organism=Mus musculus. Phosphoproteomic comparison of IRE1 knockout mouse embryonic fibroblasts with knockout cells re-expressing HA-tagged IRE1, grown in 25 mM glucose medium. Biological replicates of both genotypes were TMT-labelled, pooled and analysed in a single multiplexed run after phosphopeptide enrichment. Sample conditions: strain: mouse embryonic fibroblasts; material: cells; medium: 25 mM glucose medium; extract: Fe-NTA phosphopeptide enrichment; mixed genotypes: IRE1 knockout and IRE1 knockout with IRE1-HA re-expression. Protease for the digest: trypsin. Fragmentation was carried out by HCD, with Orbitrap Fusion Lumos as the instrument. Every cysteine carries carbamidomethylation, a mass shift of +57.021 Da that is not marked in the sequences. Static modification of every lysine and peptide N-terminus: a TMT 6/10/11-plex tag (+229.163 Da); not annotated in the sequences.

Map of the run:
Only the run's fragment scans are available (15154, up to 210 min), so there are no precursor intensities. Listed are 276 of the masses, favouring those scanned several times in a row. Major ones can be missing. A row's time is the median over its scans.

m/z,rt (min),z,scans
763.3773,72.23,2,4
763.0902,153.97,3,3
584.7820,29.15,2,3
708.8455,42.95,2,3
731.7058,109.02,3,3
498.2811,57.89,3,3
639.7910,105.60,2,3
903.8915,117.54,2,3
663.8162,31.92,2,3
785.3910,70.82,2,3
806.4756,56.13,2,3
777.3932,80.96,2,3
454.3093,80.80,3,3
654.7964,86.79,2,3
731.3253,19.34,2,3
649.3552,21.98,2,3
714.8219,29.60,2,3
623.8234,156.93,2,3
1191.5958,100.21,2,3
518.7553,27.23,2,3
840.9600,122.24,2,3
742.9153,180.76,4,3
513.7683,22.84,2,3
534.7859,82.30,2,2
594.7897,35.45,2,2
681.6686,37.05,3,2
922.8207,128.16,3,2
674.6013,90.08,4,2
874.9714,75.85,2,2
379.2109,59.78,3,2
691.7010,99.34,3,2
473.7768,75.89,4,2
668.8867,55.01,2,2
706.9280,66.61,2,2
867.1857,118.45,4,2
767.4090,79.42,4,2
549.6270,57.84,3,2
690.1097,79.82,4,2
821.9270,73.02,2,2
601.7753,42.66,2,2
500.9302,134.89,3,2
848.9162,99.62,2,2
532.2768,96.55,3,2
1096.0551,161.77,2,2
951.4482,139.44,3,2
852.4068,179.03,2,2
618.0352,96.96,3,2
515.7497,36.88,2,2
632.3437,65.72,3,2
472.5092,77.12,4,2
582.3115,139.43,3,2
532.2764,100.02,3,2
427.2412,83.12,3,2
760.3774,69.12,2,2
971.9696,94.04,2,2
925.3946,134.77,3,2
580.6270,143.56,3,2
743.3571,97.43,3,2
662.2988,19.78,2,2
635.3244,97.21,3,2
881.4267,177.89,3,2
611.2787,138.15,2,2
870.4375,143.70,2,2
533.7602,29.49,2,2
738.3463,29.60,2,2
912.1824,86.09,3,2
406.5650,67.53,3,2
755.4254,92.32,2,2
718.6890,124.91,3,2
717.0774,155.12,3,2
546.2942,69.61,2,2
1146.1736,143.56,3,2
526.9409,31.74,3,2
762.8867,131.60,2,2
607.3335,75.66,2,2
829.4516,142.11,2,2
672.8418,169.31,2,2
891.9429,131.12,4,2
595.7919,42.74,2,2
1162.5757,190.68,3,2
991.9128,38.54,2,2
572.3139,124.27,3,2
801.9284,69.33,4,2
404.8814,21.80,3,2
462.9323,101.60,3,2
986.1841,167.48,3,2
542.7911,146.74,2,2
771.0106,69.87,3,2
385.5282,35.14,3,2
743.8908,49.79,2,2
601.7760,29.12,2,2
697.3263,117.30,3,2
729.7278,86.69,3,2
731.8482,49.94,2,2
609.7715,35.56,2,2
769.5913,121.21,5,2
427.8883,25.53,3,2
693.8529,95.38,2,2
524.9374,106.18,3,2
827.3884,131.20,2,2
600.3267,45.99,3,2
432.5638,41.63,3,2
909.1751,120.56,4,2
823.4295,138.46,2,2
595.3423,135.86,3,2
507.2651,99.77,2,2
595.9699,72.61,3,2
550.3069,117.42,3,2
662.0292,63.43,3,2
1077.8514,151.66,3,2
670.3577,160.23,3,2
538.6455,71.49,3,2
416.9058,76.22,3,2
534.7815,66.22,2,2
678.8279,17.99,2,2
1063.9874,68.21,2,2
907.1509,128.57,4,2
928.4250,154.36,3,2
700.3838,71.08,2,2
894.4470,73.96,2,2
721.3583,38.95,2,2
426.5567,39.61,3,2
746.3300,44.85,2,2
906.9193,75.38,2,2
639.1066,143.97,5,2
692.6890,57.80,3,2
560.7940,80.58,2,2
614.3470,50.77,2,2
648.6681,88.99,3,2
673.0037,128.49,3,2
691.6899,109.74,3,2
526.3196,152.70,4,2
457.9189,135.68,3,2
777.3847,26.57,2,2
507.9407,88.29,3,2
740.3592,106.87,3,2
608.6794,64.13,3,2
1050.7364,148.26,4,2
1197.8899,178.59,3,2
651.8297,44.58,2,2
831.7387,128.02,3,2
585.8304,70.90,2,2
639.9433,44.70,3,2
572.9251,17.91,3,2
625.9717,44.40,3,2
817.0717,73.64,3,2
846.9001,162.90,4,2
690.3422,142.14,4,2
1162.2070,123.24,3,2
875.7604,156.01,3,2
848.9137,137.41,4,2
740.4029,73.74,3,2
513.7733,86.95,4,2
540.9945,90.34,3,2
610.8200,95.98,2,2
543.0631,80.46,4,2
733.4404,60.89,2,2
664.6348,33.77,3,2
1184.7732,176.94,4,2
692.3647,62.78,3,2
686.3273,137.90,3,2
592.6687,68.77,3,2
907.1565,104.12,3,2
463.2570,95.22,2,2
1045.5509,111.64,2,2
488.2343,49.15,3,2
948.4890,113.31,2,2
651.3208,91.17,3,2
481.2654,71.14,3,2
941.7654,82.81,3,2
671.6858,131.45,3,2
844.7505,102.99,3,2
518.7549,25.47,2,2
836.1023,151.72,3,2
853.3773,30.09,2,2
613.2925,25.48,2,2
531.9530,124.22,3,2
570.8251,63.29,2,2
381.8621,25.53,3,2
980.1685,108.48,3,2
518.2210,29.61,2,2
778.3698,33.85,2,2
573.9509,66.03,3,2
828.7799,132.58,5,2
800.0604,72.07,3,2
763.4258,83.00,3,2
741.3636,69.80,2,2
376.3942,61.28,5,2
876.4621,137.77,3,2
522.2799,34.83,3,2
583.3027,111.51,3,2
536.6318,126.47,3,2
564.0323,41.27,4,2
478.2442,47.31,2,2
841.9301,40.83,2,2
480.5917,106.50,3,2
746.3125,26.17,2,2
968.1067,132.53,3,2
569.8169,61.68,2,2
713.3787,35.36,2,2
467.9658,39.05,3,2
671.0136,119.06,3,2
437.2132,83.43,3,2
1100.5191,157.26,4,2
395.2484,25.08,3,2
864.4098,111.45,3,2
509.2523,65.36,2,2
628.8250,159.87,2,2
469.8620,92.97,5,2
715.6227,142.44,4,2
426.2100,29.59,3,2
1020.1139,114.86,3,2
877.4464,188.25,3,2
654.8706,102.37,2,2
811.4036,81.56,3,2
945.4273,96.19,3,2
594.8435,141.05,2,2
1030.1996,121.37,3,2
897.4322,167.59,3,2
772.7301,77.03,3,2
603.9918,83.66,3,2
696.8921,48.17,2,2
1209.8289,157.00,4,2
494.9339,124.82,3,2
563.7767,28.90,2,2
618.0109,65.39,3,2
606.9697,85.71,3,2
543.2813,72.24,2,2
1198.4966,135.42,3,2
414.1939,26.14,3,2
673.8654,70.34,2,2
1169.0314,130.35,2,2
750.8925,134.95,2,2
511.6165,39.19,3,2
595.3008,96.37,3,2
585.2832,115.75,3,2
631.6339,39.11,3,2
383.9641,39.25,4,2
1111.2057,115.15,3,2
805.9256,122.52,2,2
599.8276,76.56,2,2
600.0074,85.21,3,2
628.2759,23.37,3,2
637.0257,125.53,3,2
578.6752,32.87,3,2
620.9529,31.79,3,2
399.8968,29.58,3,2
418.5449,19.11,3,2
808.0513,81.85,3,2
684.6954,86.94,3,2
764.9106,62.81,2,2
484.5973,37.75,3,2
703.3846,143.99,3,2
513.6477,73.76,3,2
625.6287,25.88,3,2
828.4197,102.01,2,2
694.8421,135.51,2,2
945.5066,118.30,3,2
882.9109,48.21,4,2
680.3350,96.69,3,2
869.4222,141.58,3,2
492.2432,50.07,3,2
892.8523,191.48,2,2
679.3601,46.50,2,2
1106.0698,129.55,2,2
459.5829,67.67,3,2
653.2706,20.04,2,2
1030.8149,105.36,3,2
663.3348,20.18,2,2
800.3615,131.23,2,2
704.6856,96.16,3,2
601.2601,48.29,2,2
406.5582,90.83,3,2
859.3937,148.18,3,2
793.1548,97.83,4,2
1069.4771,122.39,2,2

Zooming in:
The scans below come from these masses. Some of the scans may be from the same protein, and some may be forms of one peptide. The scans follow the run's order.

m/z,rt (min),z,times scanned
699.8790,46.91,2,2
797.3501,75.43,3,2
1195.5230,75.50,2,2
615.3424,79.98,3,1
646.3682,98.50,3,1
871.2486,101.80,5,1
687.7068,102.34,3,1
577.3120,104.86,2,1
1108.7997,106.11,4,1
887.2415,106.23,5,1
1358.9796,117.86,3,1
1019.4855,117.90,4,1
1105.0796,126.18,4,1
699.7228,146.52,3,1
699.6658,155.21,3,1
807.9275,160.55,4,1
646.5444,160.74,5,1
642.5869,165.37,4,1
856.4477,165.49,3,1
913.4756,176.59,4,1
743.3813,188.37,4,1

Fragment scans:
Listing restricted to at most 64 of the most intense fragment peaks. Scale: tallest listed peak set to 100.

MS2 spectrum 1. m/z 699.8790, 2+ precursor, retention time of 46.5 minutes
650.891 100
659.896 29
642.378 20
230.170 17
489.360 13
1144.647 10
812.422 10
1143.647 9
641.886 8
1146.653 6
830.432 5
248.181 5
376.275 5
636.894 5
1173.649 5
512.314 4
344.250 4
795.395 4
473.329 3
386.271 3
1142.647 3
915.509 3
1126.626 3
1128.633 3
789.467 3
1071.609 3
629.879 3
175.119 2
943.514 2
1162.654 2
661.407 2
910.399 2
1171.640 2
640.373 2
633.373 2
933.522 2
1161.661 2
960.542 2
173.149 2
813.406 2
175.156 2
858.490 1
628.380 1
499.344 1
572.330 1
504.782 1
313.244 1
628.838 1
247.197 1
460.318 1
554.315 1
Ranking:
1) RGS(+79.97)QGDIK	99%
From: PDZ and LIM domain protein 5 (Pdlim5, Q8CI51)
Fragment matches: precursor-H3PO4²⁺ = 650.89, intact tag = 230.17, y2 = 489.36, b6-H3PO4 = 812.42, y1 = 376.28, b3-H3PO4 = 512.31, b1 = 386.27, y7-H3PO4 = 915.51, y5 = 789.47, y4 = 661.41, b6 = 910.40, b4-H3PO4 = 640.37, y6-H3PO4 = 858.49

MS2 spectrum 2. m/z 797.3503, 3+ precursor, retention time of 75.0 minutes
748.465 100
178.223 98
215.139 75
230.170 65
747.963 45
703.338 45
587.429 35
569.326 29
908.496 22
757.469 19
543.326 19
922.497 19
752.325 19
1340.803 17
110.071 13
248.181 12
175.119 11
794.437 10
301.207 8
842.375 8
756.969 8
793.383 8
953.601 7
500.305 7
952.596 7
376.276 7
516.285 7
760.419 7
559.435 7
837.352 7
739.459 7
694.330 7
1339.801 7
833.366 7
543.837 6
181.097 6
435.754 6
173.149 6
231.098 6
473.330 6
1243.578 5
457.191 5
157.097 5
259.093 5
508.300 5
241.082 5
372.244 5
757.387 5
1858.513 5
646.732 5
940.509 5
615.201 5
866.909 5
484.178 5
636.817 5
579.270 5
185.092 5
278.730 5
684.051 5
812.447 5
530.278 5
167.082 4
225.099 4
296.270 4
Ranking:
1) AAQS(+79.97)PQQHSSGDPTEEESPV	98%
From: Monocarboxylate transporter 1 (Slc16a1, P53986)
Fragment matches: y2 = 215.14, intact tag = 230.17, b12-H3PO4²⁺ = 703.34, b4-H3PO4 = 569.33, b7-H3PO4 = 922.50, b12²⁺ = 752.33, imm H = 110.07, b6-H3PO4 = 794.44, b1 = 301.21, b14-H2O²⁺ = 842.38, b3 = 500.31, int(PTEE) = 457.19, b2 = 372.24, b15-H3PO4²⁺ = 866.91, b8²⁺ = 579.27, b8-H3PO4²⁺ = 530.28

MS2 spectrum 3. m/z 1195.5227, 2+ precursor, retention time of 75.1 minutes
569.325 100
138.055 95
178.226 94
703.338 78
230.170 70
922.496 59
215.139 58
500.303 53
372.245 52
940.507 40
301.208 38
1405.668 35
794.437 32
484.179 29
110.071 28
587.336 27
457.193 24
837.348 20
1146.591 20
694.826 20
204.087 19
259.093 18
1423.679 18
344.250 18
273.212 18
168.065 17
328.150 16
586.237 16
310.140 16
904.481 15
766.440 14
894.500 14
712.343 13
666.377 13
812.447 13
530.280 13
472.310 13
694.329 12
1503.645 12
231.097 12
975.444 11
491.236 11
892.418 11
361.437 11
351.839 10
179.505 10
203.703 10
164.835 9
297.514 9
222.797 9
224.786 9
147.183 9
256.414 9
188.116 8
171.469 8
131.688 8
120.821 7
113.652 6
Ranking:
1) AAQSPQQHSSGDPTEEES(+79.97)PV	40%
2) AAQSPQQHS(+79.97)SGDPTEEESPV	30%
3) AAQSPQQHSS(+79.97)GDPTEEESPV	5%
4) AAQS(+79.97)PQQHSSGDPTEEESPV	5%
Too few site-determining ions to place the modification firmly.
From: Monocarboxylate transporter 1 (Slc16a1, P53986)
Fragment matches under the best match: b4-H2O = 569.33, b12-H2O²⁺ = 703.34, intact tag = 230.17, b7-H2O = 922.50, y2 = 215.14, b3 = 500.30, b2 = 372.25, b7 = 940.51, b1 = 301.21, b12-H2O = 1405.67, b6-H2O = 794.44, imm H = 110.07, b4 = 587.34, int(PTEE) = 457.19, b9-H2O = 1146.59, int(EE) = 259.09, b12 = 1423.68, a2 = 344.25, a1 = 273.21, int(PTE) = 328.15, int(PTEEE) = 586.24, int(PTE-H2O) = 310.14, b12²⁺ = 712.34, b5-H2O = 666.38, b6 = 812.45, a3 = 472.31, int(TE) = 231.10, int(PQQH) = 491.24

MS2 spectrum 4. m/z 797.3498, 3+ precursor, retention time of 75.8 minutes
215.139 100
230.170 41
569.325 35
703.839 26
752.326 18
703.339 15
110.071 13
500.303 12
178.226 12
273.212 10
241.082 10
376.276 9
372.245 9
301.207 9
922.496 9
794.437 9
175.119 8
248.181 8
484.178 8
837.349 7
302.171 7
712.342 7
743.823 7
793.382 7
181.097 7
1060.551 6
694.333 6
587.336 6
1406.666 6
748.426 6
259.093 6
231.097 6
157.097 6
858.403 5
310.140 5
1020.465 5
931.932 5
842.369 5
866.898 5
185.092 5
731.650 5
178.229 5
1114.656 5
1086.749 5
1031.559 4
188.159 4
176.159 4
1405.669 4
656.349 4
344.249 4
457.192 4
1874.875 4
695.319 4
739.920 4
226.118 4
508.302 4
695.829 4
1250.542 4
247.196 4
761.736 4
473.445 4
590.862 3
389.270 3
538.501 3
The same precursor as scan 2. The peaks in common include scan 2's b1, b2, b3, b12²⁺ and y2.
Ranking:
1) AAQS(+79.97)PQQHSSGDPTEEESPV	98%
From: Monocarboxylate transporter 1 (Slc16a1, P53986)
Fragment matches: y2 = 215.14, intact tag = 230.17, b4-H3PO4 = 569.33, b12²⁺ = 752.33, b12-H3PO4²⁺ = 703.34, imm H = 110.07, b3 = 500.30, a1 = 273.21, int(EE-H2O) = 241.08, b2 = 372.25, b1 = 301.21, b7-H3PO4 = 922.50, b6-H3PO4 = 794.44, y3 = 302.17, b12-H3PO4 M+1 = 1406.67, int(EE) = 259.09, int(TE) = 231.10, int(SP-CO) = 157.10, b7 = 1020.47, b14-H2O²⁺ = 842.37, int(SP) = 185.09, b12-H3PO4 = 1405.67, a2 = 344.25, int(PTEE) = 457.19, int(PQ) = 226.12

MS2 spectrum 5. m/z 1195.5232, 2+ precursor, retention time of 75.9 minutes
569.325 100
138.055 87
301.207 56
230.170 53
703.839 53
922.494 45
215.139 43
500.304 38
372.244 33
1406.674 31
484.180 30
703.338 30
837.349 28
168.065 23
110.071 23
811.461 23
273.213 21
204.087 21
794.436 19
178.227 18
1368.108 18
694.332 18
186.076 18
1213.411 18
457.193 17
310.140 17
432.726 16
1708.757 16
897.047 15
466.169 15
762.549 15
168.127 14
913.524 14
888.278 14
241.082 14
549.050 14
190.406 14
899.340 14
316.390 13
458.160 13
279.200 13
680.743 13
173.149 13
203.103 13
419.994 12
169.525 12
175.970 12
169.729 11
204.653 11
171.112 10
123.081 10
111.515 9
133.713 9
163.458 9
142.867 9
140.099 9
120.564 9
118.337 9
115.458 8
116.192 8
The same neutral mass as scan 2, at another charge. The peaks in common include that scan's b1, b2, b3 and y2.
Ranking:
1) AAQS(+79.97)PQQHSSGDPTEEESPV	90%
From: Monocarboxylate transporter 1 (Slc16a1, P53986)
Fragment matches: b4-H3PO4 = 569.33, b1 = 301.21, intact tag = 230.17, b7-H3PO4 = 922.49, y2 = 215.14, b3 = 500.30, b2 = 372.24, b12-H3PO4²⁺ = 703.34, imm H = 110.07, a1 = 273.21, b6-H3PO4 = 794.44, int(PTEE) = 457.19

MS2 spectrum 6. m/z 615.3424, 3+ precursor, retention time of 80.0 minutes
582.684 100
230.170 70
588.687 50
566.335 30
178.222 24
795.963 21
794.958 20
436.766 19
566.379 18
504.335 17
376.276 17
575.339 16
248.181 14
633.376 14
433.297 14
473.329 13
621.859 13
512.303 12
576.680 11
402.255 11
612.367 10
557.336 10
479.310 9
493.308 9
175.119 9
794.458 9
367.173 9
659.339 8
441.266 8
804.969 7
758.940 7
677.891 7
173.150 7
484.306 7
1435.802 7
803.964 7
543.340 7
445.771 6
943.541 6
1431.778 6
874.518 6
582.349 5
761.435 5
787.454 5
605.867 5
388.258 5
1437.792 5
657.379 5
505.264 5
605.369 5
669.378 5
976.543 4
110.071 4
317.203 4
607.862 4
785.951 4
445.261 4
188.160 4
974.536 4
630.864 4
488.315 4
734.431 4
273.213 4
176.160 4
Ranking:
1) SKES(+79.97)LQEAGK	99%
From: Monocarboxylate transporter 1 (Slc16a1, P53986)
Fragment matches: precursor-H3PO4³⁺ = 582.68, intact tag = 230.17, b4-H3PO4²⁺ = 436.77, y3 = 504.34, y1 = 376.28, y4 = 633.38, y2 = 433.30, b7-H3PO4²⁺ = 621.86, b3²⁺ = 402.26, b6-H3PO4²⁺ = 557.34, b5-H3PO4²⁺ = 493.31, y7-H3PO4 = 943.54, y6 = 874.52, y5 = 761.44, b8-H3PO4²⁺ = 657.38, b1 = 317.20

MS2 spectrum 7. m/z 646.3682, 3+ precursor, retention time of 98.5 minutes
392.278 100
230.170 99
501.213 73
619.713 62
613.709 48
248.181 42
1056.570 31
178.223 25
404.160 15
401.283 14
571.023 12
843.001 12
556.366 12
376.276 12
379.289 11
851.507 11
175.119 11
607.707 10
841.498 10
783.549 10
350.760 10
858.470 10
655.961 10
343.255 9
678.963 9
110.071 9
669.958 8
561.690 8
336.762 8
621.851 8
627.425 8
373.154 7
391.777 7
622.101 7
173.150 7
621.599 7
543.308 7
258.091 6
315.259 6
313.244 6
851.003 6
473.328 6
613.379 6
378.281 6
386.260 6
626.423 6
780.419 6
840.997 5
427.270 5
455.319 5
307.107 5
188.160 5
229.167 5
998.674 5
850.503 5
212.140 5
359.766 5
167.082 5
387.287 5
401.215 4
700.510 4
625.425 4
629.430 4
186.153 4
Ranking:
1) LKT(+79.97)PTKPPCQ	99%
From: E1A-binding protein p400 (Ep400, Q8CHI8)
Fragment matches: b3-H3PO4²⁺ = 392.28, intact tag = 230.17, y4 = 501.21, precursor-H3PO4³⁺ = 613.71, y7 = 1056.57, y3 = 404.16, int(PTK) = 556.37, b3-H3PO4 = 783.55, b2²⁺ = 350.76, y5 = 858.47, b1 = 343.26, b6-H3PO4²⁺ = 669.96, a1 = 315.26, y2 = 307.11, b2 = 700.51

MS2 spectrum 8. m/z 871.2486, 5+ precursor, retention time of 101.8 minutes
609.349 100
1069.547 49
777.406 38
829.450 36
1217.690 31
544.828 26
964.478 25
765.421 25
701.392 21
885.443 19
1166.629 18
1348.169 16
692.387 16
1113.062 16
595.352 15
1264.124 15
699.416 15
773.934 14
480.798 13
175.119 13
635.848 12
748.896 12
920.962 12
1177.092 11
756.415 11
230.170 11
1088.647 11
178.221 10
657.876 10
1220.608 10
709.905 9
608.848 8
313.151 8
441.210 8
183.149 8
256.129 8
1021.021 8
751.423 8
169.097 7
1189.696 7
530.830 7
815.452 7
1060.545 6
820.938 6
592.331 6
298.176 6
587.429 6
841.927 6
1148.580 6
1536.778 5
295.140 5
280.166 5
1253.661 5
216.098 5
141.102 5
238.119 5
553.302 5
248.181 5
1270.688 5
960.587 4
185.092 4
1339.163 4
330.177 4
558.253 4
Ranking:
1) KANSTQEPSQQPASSGASPLSASEGPESPGSSRPSVAGLR	99%
From: PDZ and LIM domain protein 5 (Pdlim5, Q8CI51)
Fragment matches: b7²⁺ = 609.35, y22²⁺ = 1069.55, y16²⁺ = 777.41, b11²⁺ = 829.45, b7 = 1217.69, b6²⁺ = 544.83, y20²⁺ = 964.48, b10²⁺ = 765.42, b9²⁺ = 701.39, y18²⁺ = 885.44, y12-NH3 = 1166.63, y29²⁺ = 1348.17, b9-H2O²⁺ = 692.39, y23²⁺ = 1113.06, y27²⁺ = 1264.12, y7 = 699.42, b5²⁺ = 480.80, y1 = 175.12, y13²⁺ = 635.85, y15²⁺ = 748.90, y19²⁺ = 920.96, y25²⁺ = 1177.09, b10-H2O²⁺ = 756.42, intact tag = 230.17, b6 = 1088.65, b8²⁺ = 657.88, y26²⁺ = 1220.61, int(PSQ) = 313.15, int(PSQQ) = 441.21, int(PAS) = 256.13, y21²⁺ = 1021.02, int(PA) = 169.10, a7 = 1189.70, y22-H2O²⁺ = 1060.55, b11-NH3²⁺ = 820.94, y12²⁺ = 592.33, int(SPL) = 298.18, b1 = 587.43, y17²⁺ = 841.93, y24²⁺ = 1148.58, y16-NH3 = 1536.78, int(PSQ-H2O) = 295.14, int(SPL-H2O) = 280.17, y13-NH3 = 1253.66, int(SQ) = 216.10, int(PA-CO) = 141.10, int(PAS-H2O) = 238.12, y13 = 1270.69, b5 = 960.59, int(PS) = 185.09, y29-H2O²⁺ = 1339.16

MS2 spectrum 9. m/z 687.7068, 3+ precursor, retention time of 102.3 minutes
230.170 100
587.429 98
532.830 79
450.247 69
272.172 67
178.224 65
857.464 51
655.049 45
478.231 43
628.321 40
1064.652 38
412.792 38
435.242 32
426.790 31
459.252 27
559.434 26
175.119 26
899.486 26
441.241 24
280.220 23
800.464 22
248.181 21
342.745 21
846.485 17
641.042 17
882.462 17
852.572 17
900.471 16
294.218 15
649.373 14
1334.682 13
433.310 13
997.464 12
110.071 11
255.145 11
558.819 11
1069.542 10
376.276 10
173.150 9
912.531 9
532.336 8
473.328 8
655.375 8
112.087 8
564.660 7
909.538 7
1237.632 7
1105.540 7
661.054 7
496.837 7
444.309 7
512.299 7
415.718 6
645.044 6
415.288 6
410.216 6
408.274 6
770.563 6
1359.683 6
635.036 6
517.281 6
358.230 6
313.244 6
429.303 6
Ranking:
1) KPPAPDPFARSS(+79.97)PR	95%
From: Rho-associated protein kinase 2 (Rock2, P70336)
Fragment matches: intact tag = 230.17, b1 = 587.43, b6²⁺ = 532.83, y8-H3PO4²⁺ = 450.25, y2 = 272.17, precursor-H3PO4³⁺ = 655.05, int(PPAPD) = 478.23, b6 = 1064.65, b4²⁺ = 426.79, a1 = 559.43, y1 = 175.12, y8-H3PO4 = 899.49, b2²⁺ = 342.75, b12-H3PO4²⁺ = 846.49, b4 = 852.57, b1²⁺ = 294.22, y8 = 997.46, y2-NH3 = 255.15, imm R-NH3 = 112.09

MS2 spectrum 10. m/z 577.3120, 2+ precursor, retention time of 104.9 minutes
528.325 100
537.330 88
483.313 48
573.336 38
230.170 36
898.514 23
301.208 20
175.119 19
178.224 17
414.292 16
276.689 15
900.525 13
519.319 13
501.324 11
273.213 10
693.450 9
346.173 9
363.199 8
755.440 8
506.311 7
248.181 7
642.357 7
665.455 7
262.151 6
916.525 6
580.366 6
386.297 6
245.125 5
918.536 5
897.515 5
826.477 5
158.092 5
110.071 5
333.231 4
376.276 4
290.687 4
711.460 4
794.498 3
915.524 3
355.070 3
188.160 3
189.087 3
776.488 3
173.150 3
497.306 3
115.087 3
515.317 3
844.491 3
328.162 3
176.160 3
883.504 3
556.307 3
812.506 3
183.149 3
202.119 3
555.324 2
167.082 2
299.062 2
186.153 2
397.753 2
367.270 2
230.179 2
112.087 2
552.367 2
Ranking:
1) ALS(+79.97)PITSR	99%
From: E1A-binding protein p400 (Ep400, Q8CHI8)
Fragment matches: precursor-H3PO4²⁺ = 528.33, b3-H3PO4 = 483.31, y5 = 573.34, intact tag = 230.17, b1 = 301.21, y1 = 175.12, b2 = 414.29, a1 = 273.21, b5-H3PO4 = 693.45, y3-NH3 = 346.17, y3 = 363.20, y7-H3PO4 = 755.44, y6-H3PO4 = 642.36, y2 = 262.15, b4-H3PO4 = 580.37, a2 = 386.30, y2-NH3 = 245.13, y1-NH3 = 158.09, b6-H3PO4 = 794.50, int(TS) = 189.09, y5-NH3 = 556.31, y5-H2O = 555.32, imm R-NH3 = 112.09

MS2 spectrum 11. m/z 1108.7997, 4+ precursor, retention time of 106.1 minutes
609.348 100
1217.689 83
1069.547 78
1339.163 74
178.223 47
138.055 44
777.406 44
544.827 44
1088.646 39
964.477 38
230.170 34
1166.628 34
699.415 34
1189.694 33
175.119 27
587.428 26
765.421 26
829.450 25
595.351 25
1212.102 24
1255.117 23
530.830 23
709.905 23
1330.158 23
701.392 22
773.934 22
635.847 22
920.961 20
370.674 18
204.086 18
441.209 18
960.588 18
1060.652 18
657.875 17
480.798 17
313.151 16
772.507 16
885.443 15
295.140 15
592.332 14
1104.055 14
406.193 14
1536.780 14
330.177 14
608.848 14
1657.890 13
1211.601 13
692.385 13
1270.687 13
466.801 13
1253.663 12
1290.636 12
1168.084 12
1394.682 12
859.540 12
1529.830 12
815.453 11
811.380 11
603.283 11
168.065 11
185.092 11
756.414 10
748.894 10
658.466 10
Relative to scan 8, the neutral mass is about 79.96 Da heavier. The peaks in common include scan 8's y13, y13²⁺, y15²⁺, y16²⁺, y18²⁺, y19²⁺, y20²⁺ and y22²⁺.
Ranking:
1) KANSTQEPSQQPASSGAS(+79.97)PLSASEGPESPGSSRPSVAGLR	98%
From: PDZ and LIM domain protein 5 (Pdlim5, Q8CI51)
Fragment matches: b7²⁺ = 609.35, b7 = 1217.69, y22²⁺ = 1069.55, y29-H3PO4²⁺ = 1339.16, y16²⁺ = 777.41, b6²⁺ = 544.83, b6 = 1088.65, y20²⁺ = 964.48, intact tag = 230.17, y12-NH3 = 1166.63, y7 = 699.42, a7 = 1189.69, y1 = 175.12, b1 = 587.43, b10²⁺ = 765.42, b11²⁺ = 829.45, y26-H3PO4²⁺ M+1 = 1212.10, y27-H3PO4²⁺ = 1255.12, b9²⁺ = 701.39, y13²⁺ = 635.85, y19²⁺ = 920.96, int(PSQQ) = 441.21, b5 = 960.59, a6 = 1060.65, b8²⁺ = 657.88, b5²⁺ = 480.80, int(PSQ) = 313.15, b3 = 772.51, y18²⁺ = 885.44, int(PSQ-H2O) = 295.14, y12²⁺ = 592.33, y23-H3PO4²⁺ = 1104.06, y16-NH3 = 1536.78, b11 = 1657.89, y26-H3PO4²⁺ = 1211.60, b9-H2O²⁺ = 692.39, y13 = 1270.69, y13-NH3 = 1253.66, y28-H3PO4²⁺ = 1290.64, y25-H3PO4²⁺ = 1168.08, b4 = 859.54, b10 = 1529.83, int(PS) = 185.09, b10-H2O²⁺ = 756.41, y15²⁺ = 748.89, b2 = 658.47

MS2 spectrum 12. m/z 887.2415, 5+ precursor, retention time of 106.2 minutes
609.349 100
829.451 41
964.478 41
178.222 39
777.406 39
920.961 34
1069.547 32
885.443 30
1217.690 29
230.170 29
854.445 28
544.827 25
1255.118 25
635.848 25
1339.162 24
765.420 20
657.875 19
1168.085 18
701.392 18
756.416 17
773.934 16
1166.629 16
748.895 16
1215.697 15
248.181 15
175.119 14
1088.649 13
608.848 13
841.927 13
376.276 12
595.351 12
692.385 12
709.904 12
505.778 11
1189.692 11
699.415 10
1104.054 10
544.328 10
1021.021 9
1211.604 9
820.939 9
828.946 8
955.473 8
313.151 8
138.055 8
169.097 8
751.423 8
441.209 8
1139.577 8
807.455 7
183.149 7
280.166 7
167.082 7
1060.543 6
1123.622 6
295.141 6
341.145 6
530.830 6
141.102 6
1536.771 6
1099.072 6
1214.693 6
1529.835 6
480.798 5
Same neutral mass as scan 11, in a different charge state and at about the same time. The peaks in common include that scan's y7, y13²⁺, y15²⁺, y16²⁺, y18²⁺, y19²⁺, y20²⁺ and y22²⁺.
Ranking:
1) KANSTQEPSQQPASSGAS(+79.97)PLSASEGPESPGSSRPSVAGLR	98%
From: PDZ and LIM domain protein 5 (Pdlim5, Q8CI51)
Fragment matches: b7²⁺ = 609.35, b11²⁺ = 829.45, y20²⁺ = 964.48, y16²⁺ = 777.41, y19²⁺ = 920.96, y22²⁺ = 1069.55, y18²⁺ = 885.44, b7 = 1217.69, intact tag = 230.17, b6²⁺ = 544.83, y27-H3PO4²⁺ = 1255.12, y13²⁺ = 635.85, y29-H3PO4²⁺ = 1339.16, b10²⁺ = 765.42, b8²⁺ = 657.88, y25-H3PO4²⁺ = 1168.09, b9²⁺ = 701.39, b10-H2O²⁺ = 756.42, y12-NH3 = 1166.63, y15²⁺ = 748.90, y1 = 175.12, b6 = 1088.65, y17²⁺ = 841.93, b9-H2O²⁺ = 692.39, a7 = 1189.69, y7 = 699.42, y23-H3PO4²⁺ = 1104.05, y21²⁺ = 1021.02, y26-H3PO4²⁺ = 1211.60, b11-NH3²⁺ = 820.94, y20-H2O²⁺ = 955.47, int(PSQ) = 313.15, int(PA) = 169.10, int(PSQQ) = 441.21, y24-H3PO4²⁺ = 1139.58, y22-H2O²⁺ = 1060.54, int(PSQ-H2O) = 295.14, int(PA-CO) = 141.10, y16-NH3 = 1536.77, b18-H3PO4²⁺ = 1099.07, b10 = 1529.84, b5²⁺ = 480.80

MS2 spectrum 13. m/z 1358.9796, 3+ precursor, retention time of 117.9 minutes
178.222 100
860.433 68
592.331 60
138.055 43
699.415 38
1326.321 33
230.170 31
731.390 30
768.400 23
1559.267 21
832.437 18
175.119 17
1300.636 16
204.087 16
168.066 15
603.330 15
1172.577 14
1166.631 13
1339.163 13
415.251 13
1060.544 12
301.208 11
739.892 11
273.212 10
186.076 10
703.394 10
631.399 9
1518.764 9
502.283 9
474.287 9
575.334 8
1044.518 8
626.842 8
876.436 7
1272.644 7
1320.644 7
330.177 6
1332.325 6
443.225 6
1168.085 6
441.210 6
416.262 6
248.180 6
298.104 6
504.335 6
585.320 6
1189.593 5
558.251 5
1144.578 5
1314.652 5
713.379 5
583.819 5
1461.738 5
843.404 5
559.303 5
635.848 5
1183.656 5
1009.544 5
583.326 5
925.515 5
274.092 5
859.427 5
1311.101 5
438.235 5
Against scan 11, this peptide measures about 357.25 Da lighter. The peaks in common include that scan's y1, y7 and y12²⁺. Shifted by that mass: scan 11's b2 to 301.21 (b1 here), b3 to 415.25 (b2 here), b4 to 502.28 (b3 here), b5 to 603.33 (b4 here), b6 to 731.39 (b5 here).
Ranking:
1) ANSTQEPSQQPASSGASPLSASEGPES(+79.97)PGSSRPSVAGLR	99%
From: PDZ and LIM domain protein 5 (Pdlim5, Q8CI51)
Fragment matches: b6 = 860.43, y12²⁺ = 592.33, y7 = 699.42, precursor-H3PO4³⁺ = 1326.32, intact tag = 230.17, b5 = 731.39, y16-H3PO4²⁺ = 768.40, y33-H3PO4²⁺ = 1559.27, a6 = 832.44, y1 = 175.12, b10 = 1300.64, b4 = 603.33, b9 = 1172.58, y12-NH3 = 1166.63, y29-H3PO4²⁺ = 1339.16, b2 = 415.25, y22-H3PO4²⁺ = 1060.54, b1 = 301.21, y15-H3PO4²⁺ = 739.89, a1 = 273.21, a5 = 703.39, b3 = 502.28, a3 = 474.29, a4 = 575.33, b8 = 1044.52, y13-H3PO4²⁺ = 626.84, y18-H3PO4²⁺ = 876.44, a10 = 1272.64, y25-H3PO4²⁺ = 1168.09, int(PSQQ) = 441.21, y4 = 416.26, b4-H2O = 585.32, a9 = 1144.58, b5-H2O = 713.38, y12-NH3²⁺ = 583.82, b6-NH3 = 843.40, y12 = 1183.66, y12-H2O²⁺ = 583.33, y9-NH3 = 925.52

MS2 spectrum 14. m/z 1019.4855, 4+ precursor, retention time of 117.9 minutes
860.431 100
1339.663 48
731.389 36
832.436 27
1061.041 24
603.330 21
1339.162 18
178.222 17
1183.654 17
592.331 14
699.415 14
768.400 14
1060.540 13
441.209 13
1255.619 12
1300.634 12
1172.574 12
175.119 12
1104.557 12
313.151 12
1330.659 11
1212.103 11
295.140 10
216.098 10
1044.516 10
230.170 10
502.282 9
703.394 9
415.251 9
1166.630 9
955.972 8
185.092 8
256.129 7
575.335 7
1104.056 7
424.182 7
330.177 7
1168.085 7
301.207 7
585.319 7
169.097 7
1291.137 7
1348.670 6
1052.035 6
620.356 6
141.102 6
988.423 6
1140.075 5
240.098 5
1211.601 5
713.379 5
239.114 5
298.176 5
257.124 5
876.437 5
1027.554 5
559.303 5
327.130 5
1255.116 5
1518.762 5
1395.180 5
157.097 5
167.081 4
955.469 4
Same neutral mass as scan 13, at another charge and at about the same time. Recurring here: scan 13's b6, b8, b9, b10, y1, y7, y12 and y12²⁺.
Ranking:
1) ANSTQEPSQQPASSGASPLSASEGPES(+79.97)PGSSRPSVAGLR	98%
From: PDZ and LIM domain protein 5 (Pdlim5, Q8CI51)
Fragment matches: b6 = 860.43, y29-H3PO4²⁺ M+1 = 1339.66, b5 = 731.39, a6 = 832.44, y22-H3PO4²⁺ M+1 = 1061.04, b4 = 603.33, y29-H3PO4²⁺ = 1339.16, y12 = 1183.65, y12²⁺ = 592.33, y7 = 699.42, y16-H3PO4²⁺ = 768.40, y22-H3PO4²⁺ = 1060.54, int(PSQQ) = 441.21, y27-H3PO4²⁺ M+1 = 1255.62, b10 = 1300.63, b9 = 1172.57, y1 = 175.12, y23-H3PO4²⁺ M+1 = 1104.56, int(PSQ) = 313.15, y26-H3PO4²⁺ M+1 = 1212.10, int(PSQ-H2O) = 295.14, int(SQ) = 216.10, b8 = 1044.52, intact tag = 230.17, b3 = 502.28, a5 = 703.39, b2 = 415.25, y12-NH3 = 1166.63, y20-H3PO4²⁺ M+1 = 955.97, int(PS) = 185.09, int(PAS) = 256.13, a4 = 575.34, y23-H3PO4²⁺ = 1104.06, y25-H3PO4²⁺ = 1168.09, b1 = 301.21, b4-H2O = 585.32, int(PA) = 169.10, int(PA-CO) = 141.10, y26-H3PO4²⁺ = 1211.60, b5-H2O = 713.38, int(SPL) = 298.18, int(QQ) = 257.12, y18-H3PO4²⁺ = 876.44, y27-H3PO4²⁺ = 1255.12, int(PS-CO) = 157.10, int(PS-H2O) = 167.08, y20-H3PO4²⁺ = 955.47

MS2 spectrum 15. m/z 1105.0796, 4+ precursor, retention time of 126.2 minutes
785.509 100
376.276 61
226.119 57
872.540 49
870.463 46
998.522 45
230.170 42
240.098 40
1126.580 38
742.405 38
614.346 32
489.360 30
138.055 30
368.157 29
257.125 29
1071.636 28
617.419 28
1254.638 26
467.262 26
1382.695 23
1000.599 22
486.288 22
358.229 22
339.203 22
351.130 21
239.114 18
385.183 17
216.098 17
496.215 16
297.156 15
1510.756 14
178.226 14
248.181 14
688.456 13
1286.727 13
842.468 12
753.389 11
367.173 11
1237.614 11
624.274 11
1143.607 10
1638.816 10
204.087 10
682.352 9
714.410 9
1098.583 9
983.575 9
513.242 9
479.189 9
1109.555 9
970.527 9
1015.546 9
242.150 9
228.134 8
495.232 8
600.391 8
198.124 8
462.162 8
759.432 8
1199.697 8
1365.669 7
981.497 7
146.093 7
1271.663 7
Ranking:
1) QQQQQQQQQQQQQQTSQVQVPQLQSQAQSPAQIK	99%
From: E1A-binding protein p400 (Ep400, Q8CHI8)
Fragment matches: y5 = 785.51, y1 = 376.28, int(PQ) = 226.12, y6 = 872.54, b5 = 870.46, b6 = 998.52, intact tag = 230.17, b7 = 1126.58, b4 = 742.41, b3 = 614.35, y2 = 489.36, int(QQ) = 257.13, y8 = 1071.64, y3 = 617.42, b8 = 1254.64, int(PQLQ) = 467.26, b9 = 1382.70, y7 = 1000.60, b2 = 486.29, b1 = 358.23, int(PQL) = 339.20, int(QQQ) = 385.18, int(SQ) = 216.10, int(PAQ) = 297.16, b10 = 1510.76, y4 = 688.46, y10 = 1286.73, a5 = 842.47, b8-NH3 = 1237.61, b11 = 1638.82, int(PQLQSQ) = 682.35, a4 = 714.41, a7 = 1098.58, y7-NH3 = 983.58, int(QQQQ) = 513.24, b7-NH3 = 1109.56, a6 = 970.53, int(QL) = 242.15, int(QV) = 228.13, y3-NH3 = 600.39, int(PQ-CO) = 198.12, y9 = 1199.70, b9-NH3 = 1365.67, b6-NH3 = 981.50

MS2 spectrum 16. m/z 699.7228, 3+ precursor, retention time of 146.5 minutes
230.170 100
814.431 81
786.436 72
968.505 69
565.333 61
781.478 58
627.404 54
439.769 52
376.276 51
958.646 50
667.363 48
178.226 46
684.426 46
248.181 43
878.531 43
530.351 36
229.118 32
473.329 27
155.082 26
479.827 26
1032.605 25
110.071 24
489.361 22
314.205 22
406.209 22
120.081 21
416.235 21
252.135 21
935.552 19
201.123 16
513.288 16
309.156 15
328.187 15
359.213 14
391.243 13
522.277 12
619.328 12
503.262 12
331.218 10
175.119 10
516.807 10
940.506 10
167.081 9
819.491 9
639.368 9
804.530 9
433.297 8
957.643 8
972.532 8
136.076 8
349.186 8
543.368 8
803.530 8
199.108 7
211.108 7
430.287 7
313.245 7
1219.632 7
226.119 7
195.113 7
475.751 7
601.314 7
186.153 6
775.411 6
Ranking:
1) EGPPGFPGPPGPPGPPGK	99%
From: Collagen alpha-1(XVIII) chain (Col18a1, P39061)
Fragment matches: intact tag = 230.17, b6 = 814.43, a6 = 786.44, b8 = 968.51, y10²⁺ = 565.33, y6 = 781.48, y4 = 627.40, y7²⁺ = 439.77, y1 = 376.28, b5 = 667.36, y5 = 684.43, y7 = 878.53, y3 = 530.35, int(GP) = 155.08, y9 = 1032.61, y4²⁺ = 314.21, int(PGPPG) = 406.21, imm F = 120.08, b2 = 416.24, int(GPP) = 252.14, y8 = 935.55, b3 = 513.29, int(GPPG) = 309.16, b1 = 359.21, y6²⁺ = 391.24, int(PGPPGP) = 503.26, a1 = 331.22, y9²⁺ = 516.81, a8 = 940.51, a5 = 639.37, y2 = 433.30, int(PGPP) = 349.19, b11 = 1219.63, int(PP) = 195.11

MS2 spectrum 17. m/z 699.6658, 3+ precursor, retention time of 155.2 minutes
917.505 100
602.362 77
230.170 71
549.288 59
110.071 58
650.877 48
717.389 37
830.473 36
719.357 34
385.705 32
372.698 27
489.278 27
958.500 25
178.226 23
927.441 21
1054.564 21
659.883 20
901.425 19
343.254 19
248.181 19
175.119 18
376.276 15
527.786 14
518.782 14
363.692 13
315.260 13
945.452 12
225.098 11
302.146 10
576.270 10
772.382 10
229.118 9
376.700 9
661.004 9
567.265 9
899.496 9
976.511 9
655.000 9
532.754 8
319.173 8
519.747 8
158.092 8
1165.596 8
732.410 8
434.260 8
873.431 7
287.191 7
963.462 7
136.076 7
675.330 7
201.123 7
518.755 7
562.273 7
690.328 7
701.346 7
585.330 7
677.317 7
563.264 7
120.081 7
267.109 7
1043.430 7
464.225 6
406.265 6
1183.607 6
Ranking:
1) GFDTS(+79.97)PEHSLDLGISGR	75%
2) GFDT(+79.97)SPEHSLDLGISGR	20%
Too few site-determining ions to place the modification firmly.
From: E1A-binding protein p400 (Ep400, Q8CHI8)
Fragment matches under the best match: y9 = 917.51, y6 = 602.36, intact tag = 230.17, b3 = 549.29, imm H = 110.07, y7 = 717.39, y8 = 830.47, b5-H3PO4 = 719.36, y5 = 489.28, y10 = 1054.56, y1 = 175.12, y10²⁺ = 527.79, y10-H2O²⁺ = 518.78, b7-H3PO4 = 945.45, int(HS) = 225.10, y3-NH3 = 302.15, int(LD) = 229.12, y9-H2O = 899.50, y3 = 319.17, y1-NH3 = 158.09, y11-H2O = 1165.60, b2 = 434.26, b1 = 287.19, int(SL) = 201.12, y6-NH3 = 585.33, imm F = 120.08, int(EH) = 267.11, b7 = 1043.43, a2 = 406.27, y11 = 1183.61

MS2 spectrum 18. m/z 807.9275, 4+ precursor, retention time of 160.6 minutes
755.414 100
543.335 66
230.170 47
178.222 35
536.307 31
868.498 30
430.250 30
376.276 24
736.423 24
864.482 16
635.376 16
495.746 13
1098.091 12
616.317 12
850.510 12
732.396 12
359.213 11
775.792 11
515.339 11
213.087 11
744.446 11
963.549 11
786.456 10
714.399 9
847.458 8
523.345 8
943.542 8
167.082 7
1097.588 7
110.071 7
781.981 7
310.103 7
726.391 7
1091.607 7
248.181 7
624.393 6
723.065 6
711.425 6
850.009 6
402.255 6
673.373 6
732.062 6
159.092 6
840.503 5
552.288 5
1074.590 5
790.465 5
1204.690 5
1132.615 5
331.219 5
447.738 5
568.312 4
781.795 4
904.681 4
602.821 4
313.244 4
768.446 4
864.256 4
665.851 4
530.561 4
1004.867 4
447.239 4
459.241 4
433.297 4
Ranking:
1) EALPDLPS(+79.97)PDADHKLQVQTVCK	99%
From: Centromere/kinetochore protein zw10 homolog (Zw10, O54692)
Fragment matches: b5 = 755.41, b3 = 543.34, intact tag = 230.17, y2 = 536.31, b6 = 868.50, b2 = 430.25, y1 = 376.28, y4 = 736.42, y5 = 864.48, y3 = 635.38, y10²⁺ M+1 = 850.51, b1 = 359.21, a3 = 515.34, int(PD) = 213.09, y6 = 963.55, y5-NH3 = 847.46, imm H = 110.07, y7 = 1091.61, y10²⁺ = 850.01, a2 = 402.26, a6 = 840.50, y7-NH3 = 1074.59, y8 = 1204.69, a1 = 331.22

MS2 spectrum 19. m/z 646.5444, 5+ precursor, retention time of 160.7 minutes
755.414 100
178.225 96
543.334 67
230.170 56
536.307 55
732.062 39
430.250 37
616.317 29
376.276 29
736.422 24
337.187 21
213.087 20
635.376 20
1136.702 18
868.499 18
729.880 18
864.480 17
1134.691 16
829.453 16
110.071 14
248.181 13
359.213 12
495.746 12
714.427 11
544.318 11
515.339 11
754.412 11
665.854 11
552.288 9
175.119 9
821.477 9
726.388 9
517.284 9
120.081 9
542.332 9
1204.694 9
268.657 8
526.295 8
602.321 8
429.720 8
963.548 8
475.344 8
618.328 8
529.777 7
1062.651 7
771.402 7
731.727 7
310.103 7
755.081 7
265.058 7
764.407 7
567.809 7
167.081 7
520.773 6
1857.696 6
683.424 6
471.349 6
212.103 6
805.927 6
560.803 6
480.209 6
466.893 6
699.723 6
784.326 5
Same neutral mass as scan 18, in a different charge state and at about the same time. Recurring here: scan 18's b6, y1, y2, y3, y4, y5, y6 and y8.
Ranking:
1) EALPDLPS(+79.97)PDADHKLQVQTVCK	99%
From: Centromere/kinetochore protein zw10 homolog (Zw10, O54692)
Fragment matches: b5 = 755.41, b3 = 543.33, intact tag = 230.17, y2 = 536.31, b2 = 430.25, y1 = 376.28, y4 = 736.42, int(PD) = 213.09, y3 = 635.38, b6 = 868.50, y5 = 864.48, imm H = 110.07, b1 = 359.21, a3 = 515.34, y8 = 1204.69, y2²⁺ = 268.66, y6 = 963.55, int(PS(+79.97)) = 265.06, int(KL) = 471.35, y14³⁺ = 699.72

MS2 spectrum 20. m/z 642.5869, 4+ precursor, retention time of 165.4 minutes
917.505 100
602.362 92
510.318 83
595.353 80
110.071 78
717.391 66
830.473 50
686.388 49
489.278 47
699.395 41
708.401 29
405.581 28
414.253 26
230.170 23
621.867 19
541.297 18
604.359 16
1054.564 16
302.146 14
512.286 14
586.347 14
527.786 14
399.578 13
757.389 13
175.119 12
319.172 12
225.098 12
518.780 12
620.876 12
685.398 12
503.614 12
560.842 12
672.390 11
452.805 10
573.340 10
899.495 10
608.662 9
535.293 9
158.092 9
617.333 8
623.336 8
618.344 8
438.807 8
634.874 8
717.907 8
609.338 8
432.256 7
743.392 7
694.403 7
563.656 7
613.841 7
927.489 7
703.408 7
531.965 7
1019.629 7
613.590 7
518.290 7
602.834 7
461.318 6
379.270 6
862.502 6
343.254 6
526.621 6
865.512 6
Ranking:
1) LKGFDTS(+79.97)PEHSLDLGISGR	95%
From: E1A-binding protein p400 (Ep400, Q8CHI8)
Fragment matches: y9 = 917.51, y6 = 602.36, b5²⁺ = 510.32, b7-H3PO4²⁺ = 595.35, imm H = 110.07, y7 = 717.39, y8 = 830.47, y5 = 489.28, b9-H3PO4²⁺ = 708.40, intact tag = 230.17, y10 = 1054.56, y3-NH3 = 302.15, y10²⁺ = 527.79, b9²⁺ = 757.39, y1 = 175.12, y3 = 319.17, int(HS) = 225.10, y10-H2O²⁺ = 518.78, b6²⁺ = 560.84, b4²⁺ = 452.81, y9-H2O = 899.50, y1-NH3 = 158.09, y4 = 432.26, b5 = 1019.63, b3²⁺ = 379.27, b1 = 343.25

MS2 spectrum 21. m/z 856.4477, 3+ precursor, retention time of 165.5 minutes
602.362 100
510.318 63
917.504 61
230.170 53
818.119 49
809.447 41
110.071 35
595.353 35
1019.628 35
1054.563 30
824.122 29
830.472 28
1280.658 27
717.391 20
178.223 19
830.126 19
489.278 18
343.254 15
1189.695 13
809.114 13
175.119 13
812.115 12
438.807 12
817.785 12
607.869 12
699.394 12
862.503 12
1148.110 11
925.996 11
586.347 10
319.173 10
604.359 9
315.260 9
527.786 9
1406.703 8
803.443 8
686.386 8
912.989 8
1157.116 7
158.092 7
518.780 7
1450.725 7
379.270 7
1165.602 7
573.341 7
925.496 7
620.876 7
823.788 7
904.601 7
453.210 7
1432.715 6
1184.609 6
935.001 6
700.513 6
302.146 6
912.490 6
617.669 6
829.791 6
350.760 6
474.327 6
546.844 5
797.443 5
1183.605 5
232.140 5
The same neutral mass as scan 20, at another charge and at about the same time. Shared peaks include scan 20's y3, y5, y6, y7, y8, y9, y10 and y10²⁺.
Ranking:
1) LKGFDTS(+79.97)PEHSLDLGISGR	95%
From: E1A-binding protein p400 (Ep400, Q8CHI8)
Fragment matches: y6 = 602.36, b5²⁺ = 510.32, y9 = 917.50, intact tag = 230.17, imm H = 110.07, b7-H3PO4²⁺ = 595.35, b5 = 1019.63, y10 = 1054.56, y8 = 830.47, y12 = 1280.66, y7 = 717.39, y5 = 489.28, b1 = 343.25, b7-H3PO4 = 1189.70, y1 = 175.12, y3 = 319.17, a1 = 315.26, y10²⁺ = 527.79, y1-NH3 = 158.09, y10-H2O²⁺ = 518.78, y14-H3PO4 = 1450.73, b3²⁺ = 379.27, y11-H2O = 1165.60, precursor-H3PO4³⁺ = 823.79, b4 = 904.60, int(HSLD) = 453.21, y11 M+1 = 1184.61, b2 = 700.51, y3-NH3 = 302.15, b2²⁺ = 350.76, y11 = 1183.61, y2 = 232.14

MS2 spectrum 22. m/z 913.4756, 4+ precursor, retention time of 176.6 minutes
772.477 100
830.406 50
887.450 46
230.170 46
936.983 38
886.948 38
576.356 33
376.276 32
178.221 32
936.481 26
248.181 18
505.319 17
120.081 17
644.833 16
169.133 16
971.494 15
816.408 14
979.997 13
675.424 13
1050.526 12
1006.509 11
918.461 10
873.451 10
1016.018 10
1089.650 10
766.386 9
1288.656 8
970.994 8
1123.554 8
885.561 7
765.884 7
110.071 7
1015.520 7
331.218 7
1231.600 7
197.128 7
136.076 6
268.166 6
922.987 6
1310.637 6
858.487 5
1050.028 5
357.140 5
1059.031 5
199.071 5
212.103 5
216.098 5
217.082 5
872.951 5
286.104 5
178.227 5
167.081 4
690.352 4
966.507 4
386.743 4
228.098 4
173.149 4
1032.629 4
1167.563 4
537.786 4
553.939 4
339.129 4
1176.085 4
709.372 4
Ranking:
1) TTEELDRVDQNELVSASESQTGFLPVAEK	99%
From: High affinity cationic amino acid transporter 1 (Slc7a1, Q09143)
Fragment matches: y5 = 772.48, b12²⁺ = 830.41, b13²⁺ M+1 = 887.45, intact tag = 230.17, b14²⁺ M+1 = 936.98, b13²⁺ = 886.95, y3 = 576.36, y1 = 376.28, b14²⁺ = 936.48, y2 = 505.32, imm F = 120.08, b9²⁺ = 644.83, int(PV-CO) = 169.13, b15-H2O²⁺ M+1 = 971.49, b15²⁺ = 980.00, y4 = 675.42, b17-NH3²⁺ = 1050.53, b16-H2O²⁺ = 1006.51, b6 = 918.46, b16²⁺ M+1 = 1016.02, y8 = 1089.65, b11²⁺ M+1 = 766.39, b9 = 1288.66, b15-H2O²⁺ = 970.99, b18²⁺ = 1123.55, y6 = 885.56, b11²⁺ = 765.88, b16²⁺ = 1015.52, b1 = 331.22, int(PV) = 197.13, int(PVA) = 268.17, b17-H2O²⁺ = 1050.03, b17²⁺ = 1059.03, int(SE-H2O) = 199.07, int(SQ) = 216.10, int(SE) = 217.08, b4 = 690.35, y5²⁺ = 386.74, y7 = 1032.63, b7²⁺ = 537.79

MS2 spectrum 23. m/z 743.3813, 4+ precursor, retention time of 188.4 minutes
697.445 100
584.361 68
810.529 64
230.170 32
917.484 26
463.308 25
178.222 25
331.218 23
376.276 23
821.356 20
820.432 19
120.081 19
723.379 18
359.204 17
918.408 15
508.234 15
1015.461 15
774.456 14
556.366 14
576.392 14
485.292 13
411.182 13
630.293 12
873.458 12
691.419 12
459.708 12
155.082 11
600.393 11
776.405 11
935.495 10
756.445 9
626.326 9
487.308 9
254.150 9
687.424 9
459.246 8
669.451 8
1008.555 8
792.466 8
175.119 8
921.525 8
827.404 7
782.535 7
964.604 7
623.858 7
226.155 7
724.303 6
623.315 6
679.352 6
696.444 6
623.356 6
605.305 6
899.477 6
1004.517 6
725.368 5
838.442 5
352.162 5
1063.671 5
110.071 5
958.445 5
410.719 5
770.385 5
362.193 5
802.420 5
Ranking:
1) TPGVLLPGVGGPSAFGMTSPPPPTS(+79.97)PSR	90%
2) TPGVLLPGVGGPSAFGMTSPPPPT(+79.97)SPSR	5%
Too few site-determining ions to place the modification firmly.
From: E1A-binding protein p400 (Ep400, Q8CHI8)
Fragment matches under the best match: b5 = 697.45, b4 = 584.36, b6 = 810.53, intact tag = 230.17, y9-H3PO4 = 917.48, b1 = 331.22, y7 = 821.36, y8-H3PO4 = 820.43, imm F = 120.08, y7-H3PO4 = 723.38, y3 = 359.20, y8 = 918.41, y9²⁺ = 508.23, y9 = 1015.46, a4 = 556.37, b3 = 485.29, y7²⁺ = 411.18, y8²⁺ = 459.71, int(PG) = 155.08, y6-H3PO4 = 626.33, int(PGV) = 254.15, y9-H3PO4²⁺ = 459.25, a5 = 669.45, y1 = 175.12, a6 = 782.54, b8 = 964.60, y6 = 724.30, y10-H3PO4 = 1004.52, b9 = 1063.67, y8-H3PO4²⁺ = 410.72, y7-H3PO4²⁺ = 362.19

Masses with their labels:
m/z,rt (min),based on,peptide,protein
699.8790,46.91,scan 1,RGS(+79.97)QGDIK,Pdlim5
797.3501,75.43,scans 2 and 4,AAQS(+79.97)PQQHSSGDPTEEESPV,Slc16a1
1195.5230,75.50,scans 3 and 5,AAQS(+79.97)PQQHSSGDPTEEESPV,Slc16a1
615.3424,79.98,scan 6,SKES(+79.97)LQEAGK,Slc16a1
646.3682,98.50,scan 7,LKT(+79.97)PTKPPCQ,Ep400
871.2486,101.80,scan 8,KANSTQEPSQQPASSGASPLSASEGPESPGSSRPSVAGLR,Pdlim5
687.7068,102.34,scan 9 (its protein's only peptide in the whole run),KPPAPDPFARSS(+79.97)PR,Rock2 (rests on one peptide)
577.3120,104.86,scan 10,ALS(+79.97)PITSR,Ep400
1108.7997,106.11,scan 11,KANSTQEPSQQPASSGAS(+79.97)PLSASEGPESPGSSRPSVAGLR,Pdlim5
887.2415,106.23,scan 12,KANSTQEPSQQPASSGAS(+79.97)PLSASEGPESPGSSRPSVAGLR,Pdlim5
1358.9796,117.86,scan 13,ANSTQEPSQQPASSGASPLSASEGPES(+79.97)PGSSRPSVAGLR,Pdlim5
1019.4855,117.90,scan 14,ANSTQEPSQQPASSGASPLSASEGPES(+79.97)PGSSRPSVAGLR,Pdlim5
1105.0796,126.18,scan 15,QQQQQQQQQQQQQQTSQVQVPQLQSQAQSPAQIK,Ep400
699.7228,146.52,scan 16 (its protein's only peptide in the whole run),EGPPGFPGPPGPPGPPGK,Col18a1 (rests on one peptide)
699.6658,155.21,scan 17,GFDTS(+79.97)PEHSLDLGISGR (site uncertain),Ep400
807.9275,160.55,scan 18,EALPDLPS(+79.97)PDADHKLQVQTVCK,Zw10
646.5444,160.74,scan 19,EALPDLPS(+79.97)PDADHKLQVQTVCK,Zw10
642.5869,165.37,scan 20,LKGFDTS(+79.97)PEHSLDLGISGR,Ep400
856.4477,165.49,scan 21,LKGFDTS(+79.97)PEHSLDLGISGR,Ep400
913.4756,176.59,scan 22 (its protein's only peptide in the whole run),TTEELDRVDQNELVSASESQTGFLPVAEK,Slc7a1 (rests on one peptide)
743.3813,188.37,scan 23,TPGVLLPGVGGPSAFGMTSPPPPTS(+79.97)PSR (site uncertain),Ep400

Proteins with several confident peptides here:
- Scans 1, 8, 11, 12, 13 and 14: 3 peptides of PDZ and LIM domain protein 5 (Pdlim5, Q8CI51). These scans cover residues 226-233 and 305-344 of its 591 residues.
- Scans 2, 3, 4, 5 and 6: 2 peptides of Monocarboxylate transporter 1 (Slc16a1, P53986). These scans cover residues 210-219 and 474-493 of its 493 residues.
- Scans 7, 10, 15, 17, 20, 21 and 23: 6 peptides of E1A-binding protein p400 (Ep400, Q8CHI8). These scans cover residues 297-324, 733-740, 917-935, 2685-2718 and 3063-3072 of its 3072 residues.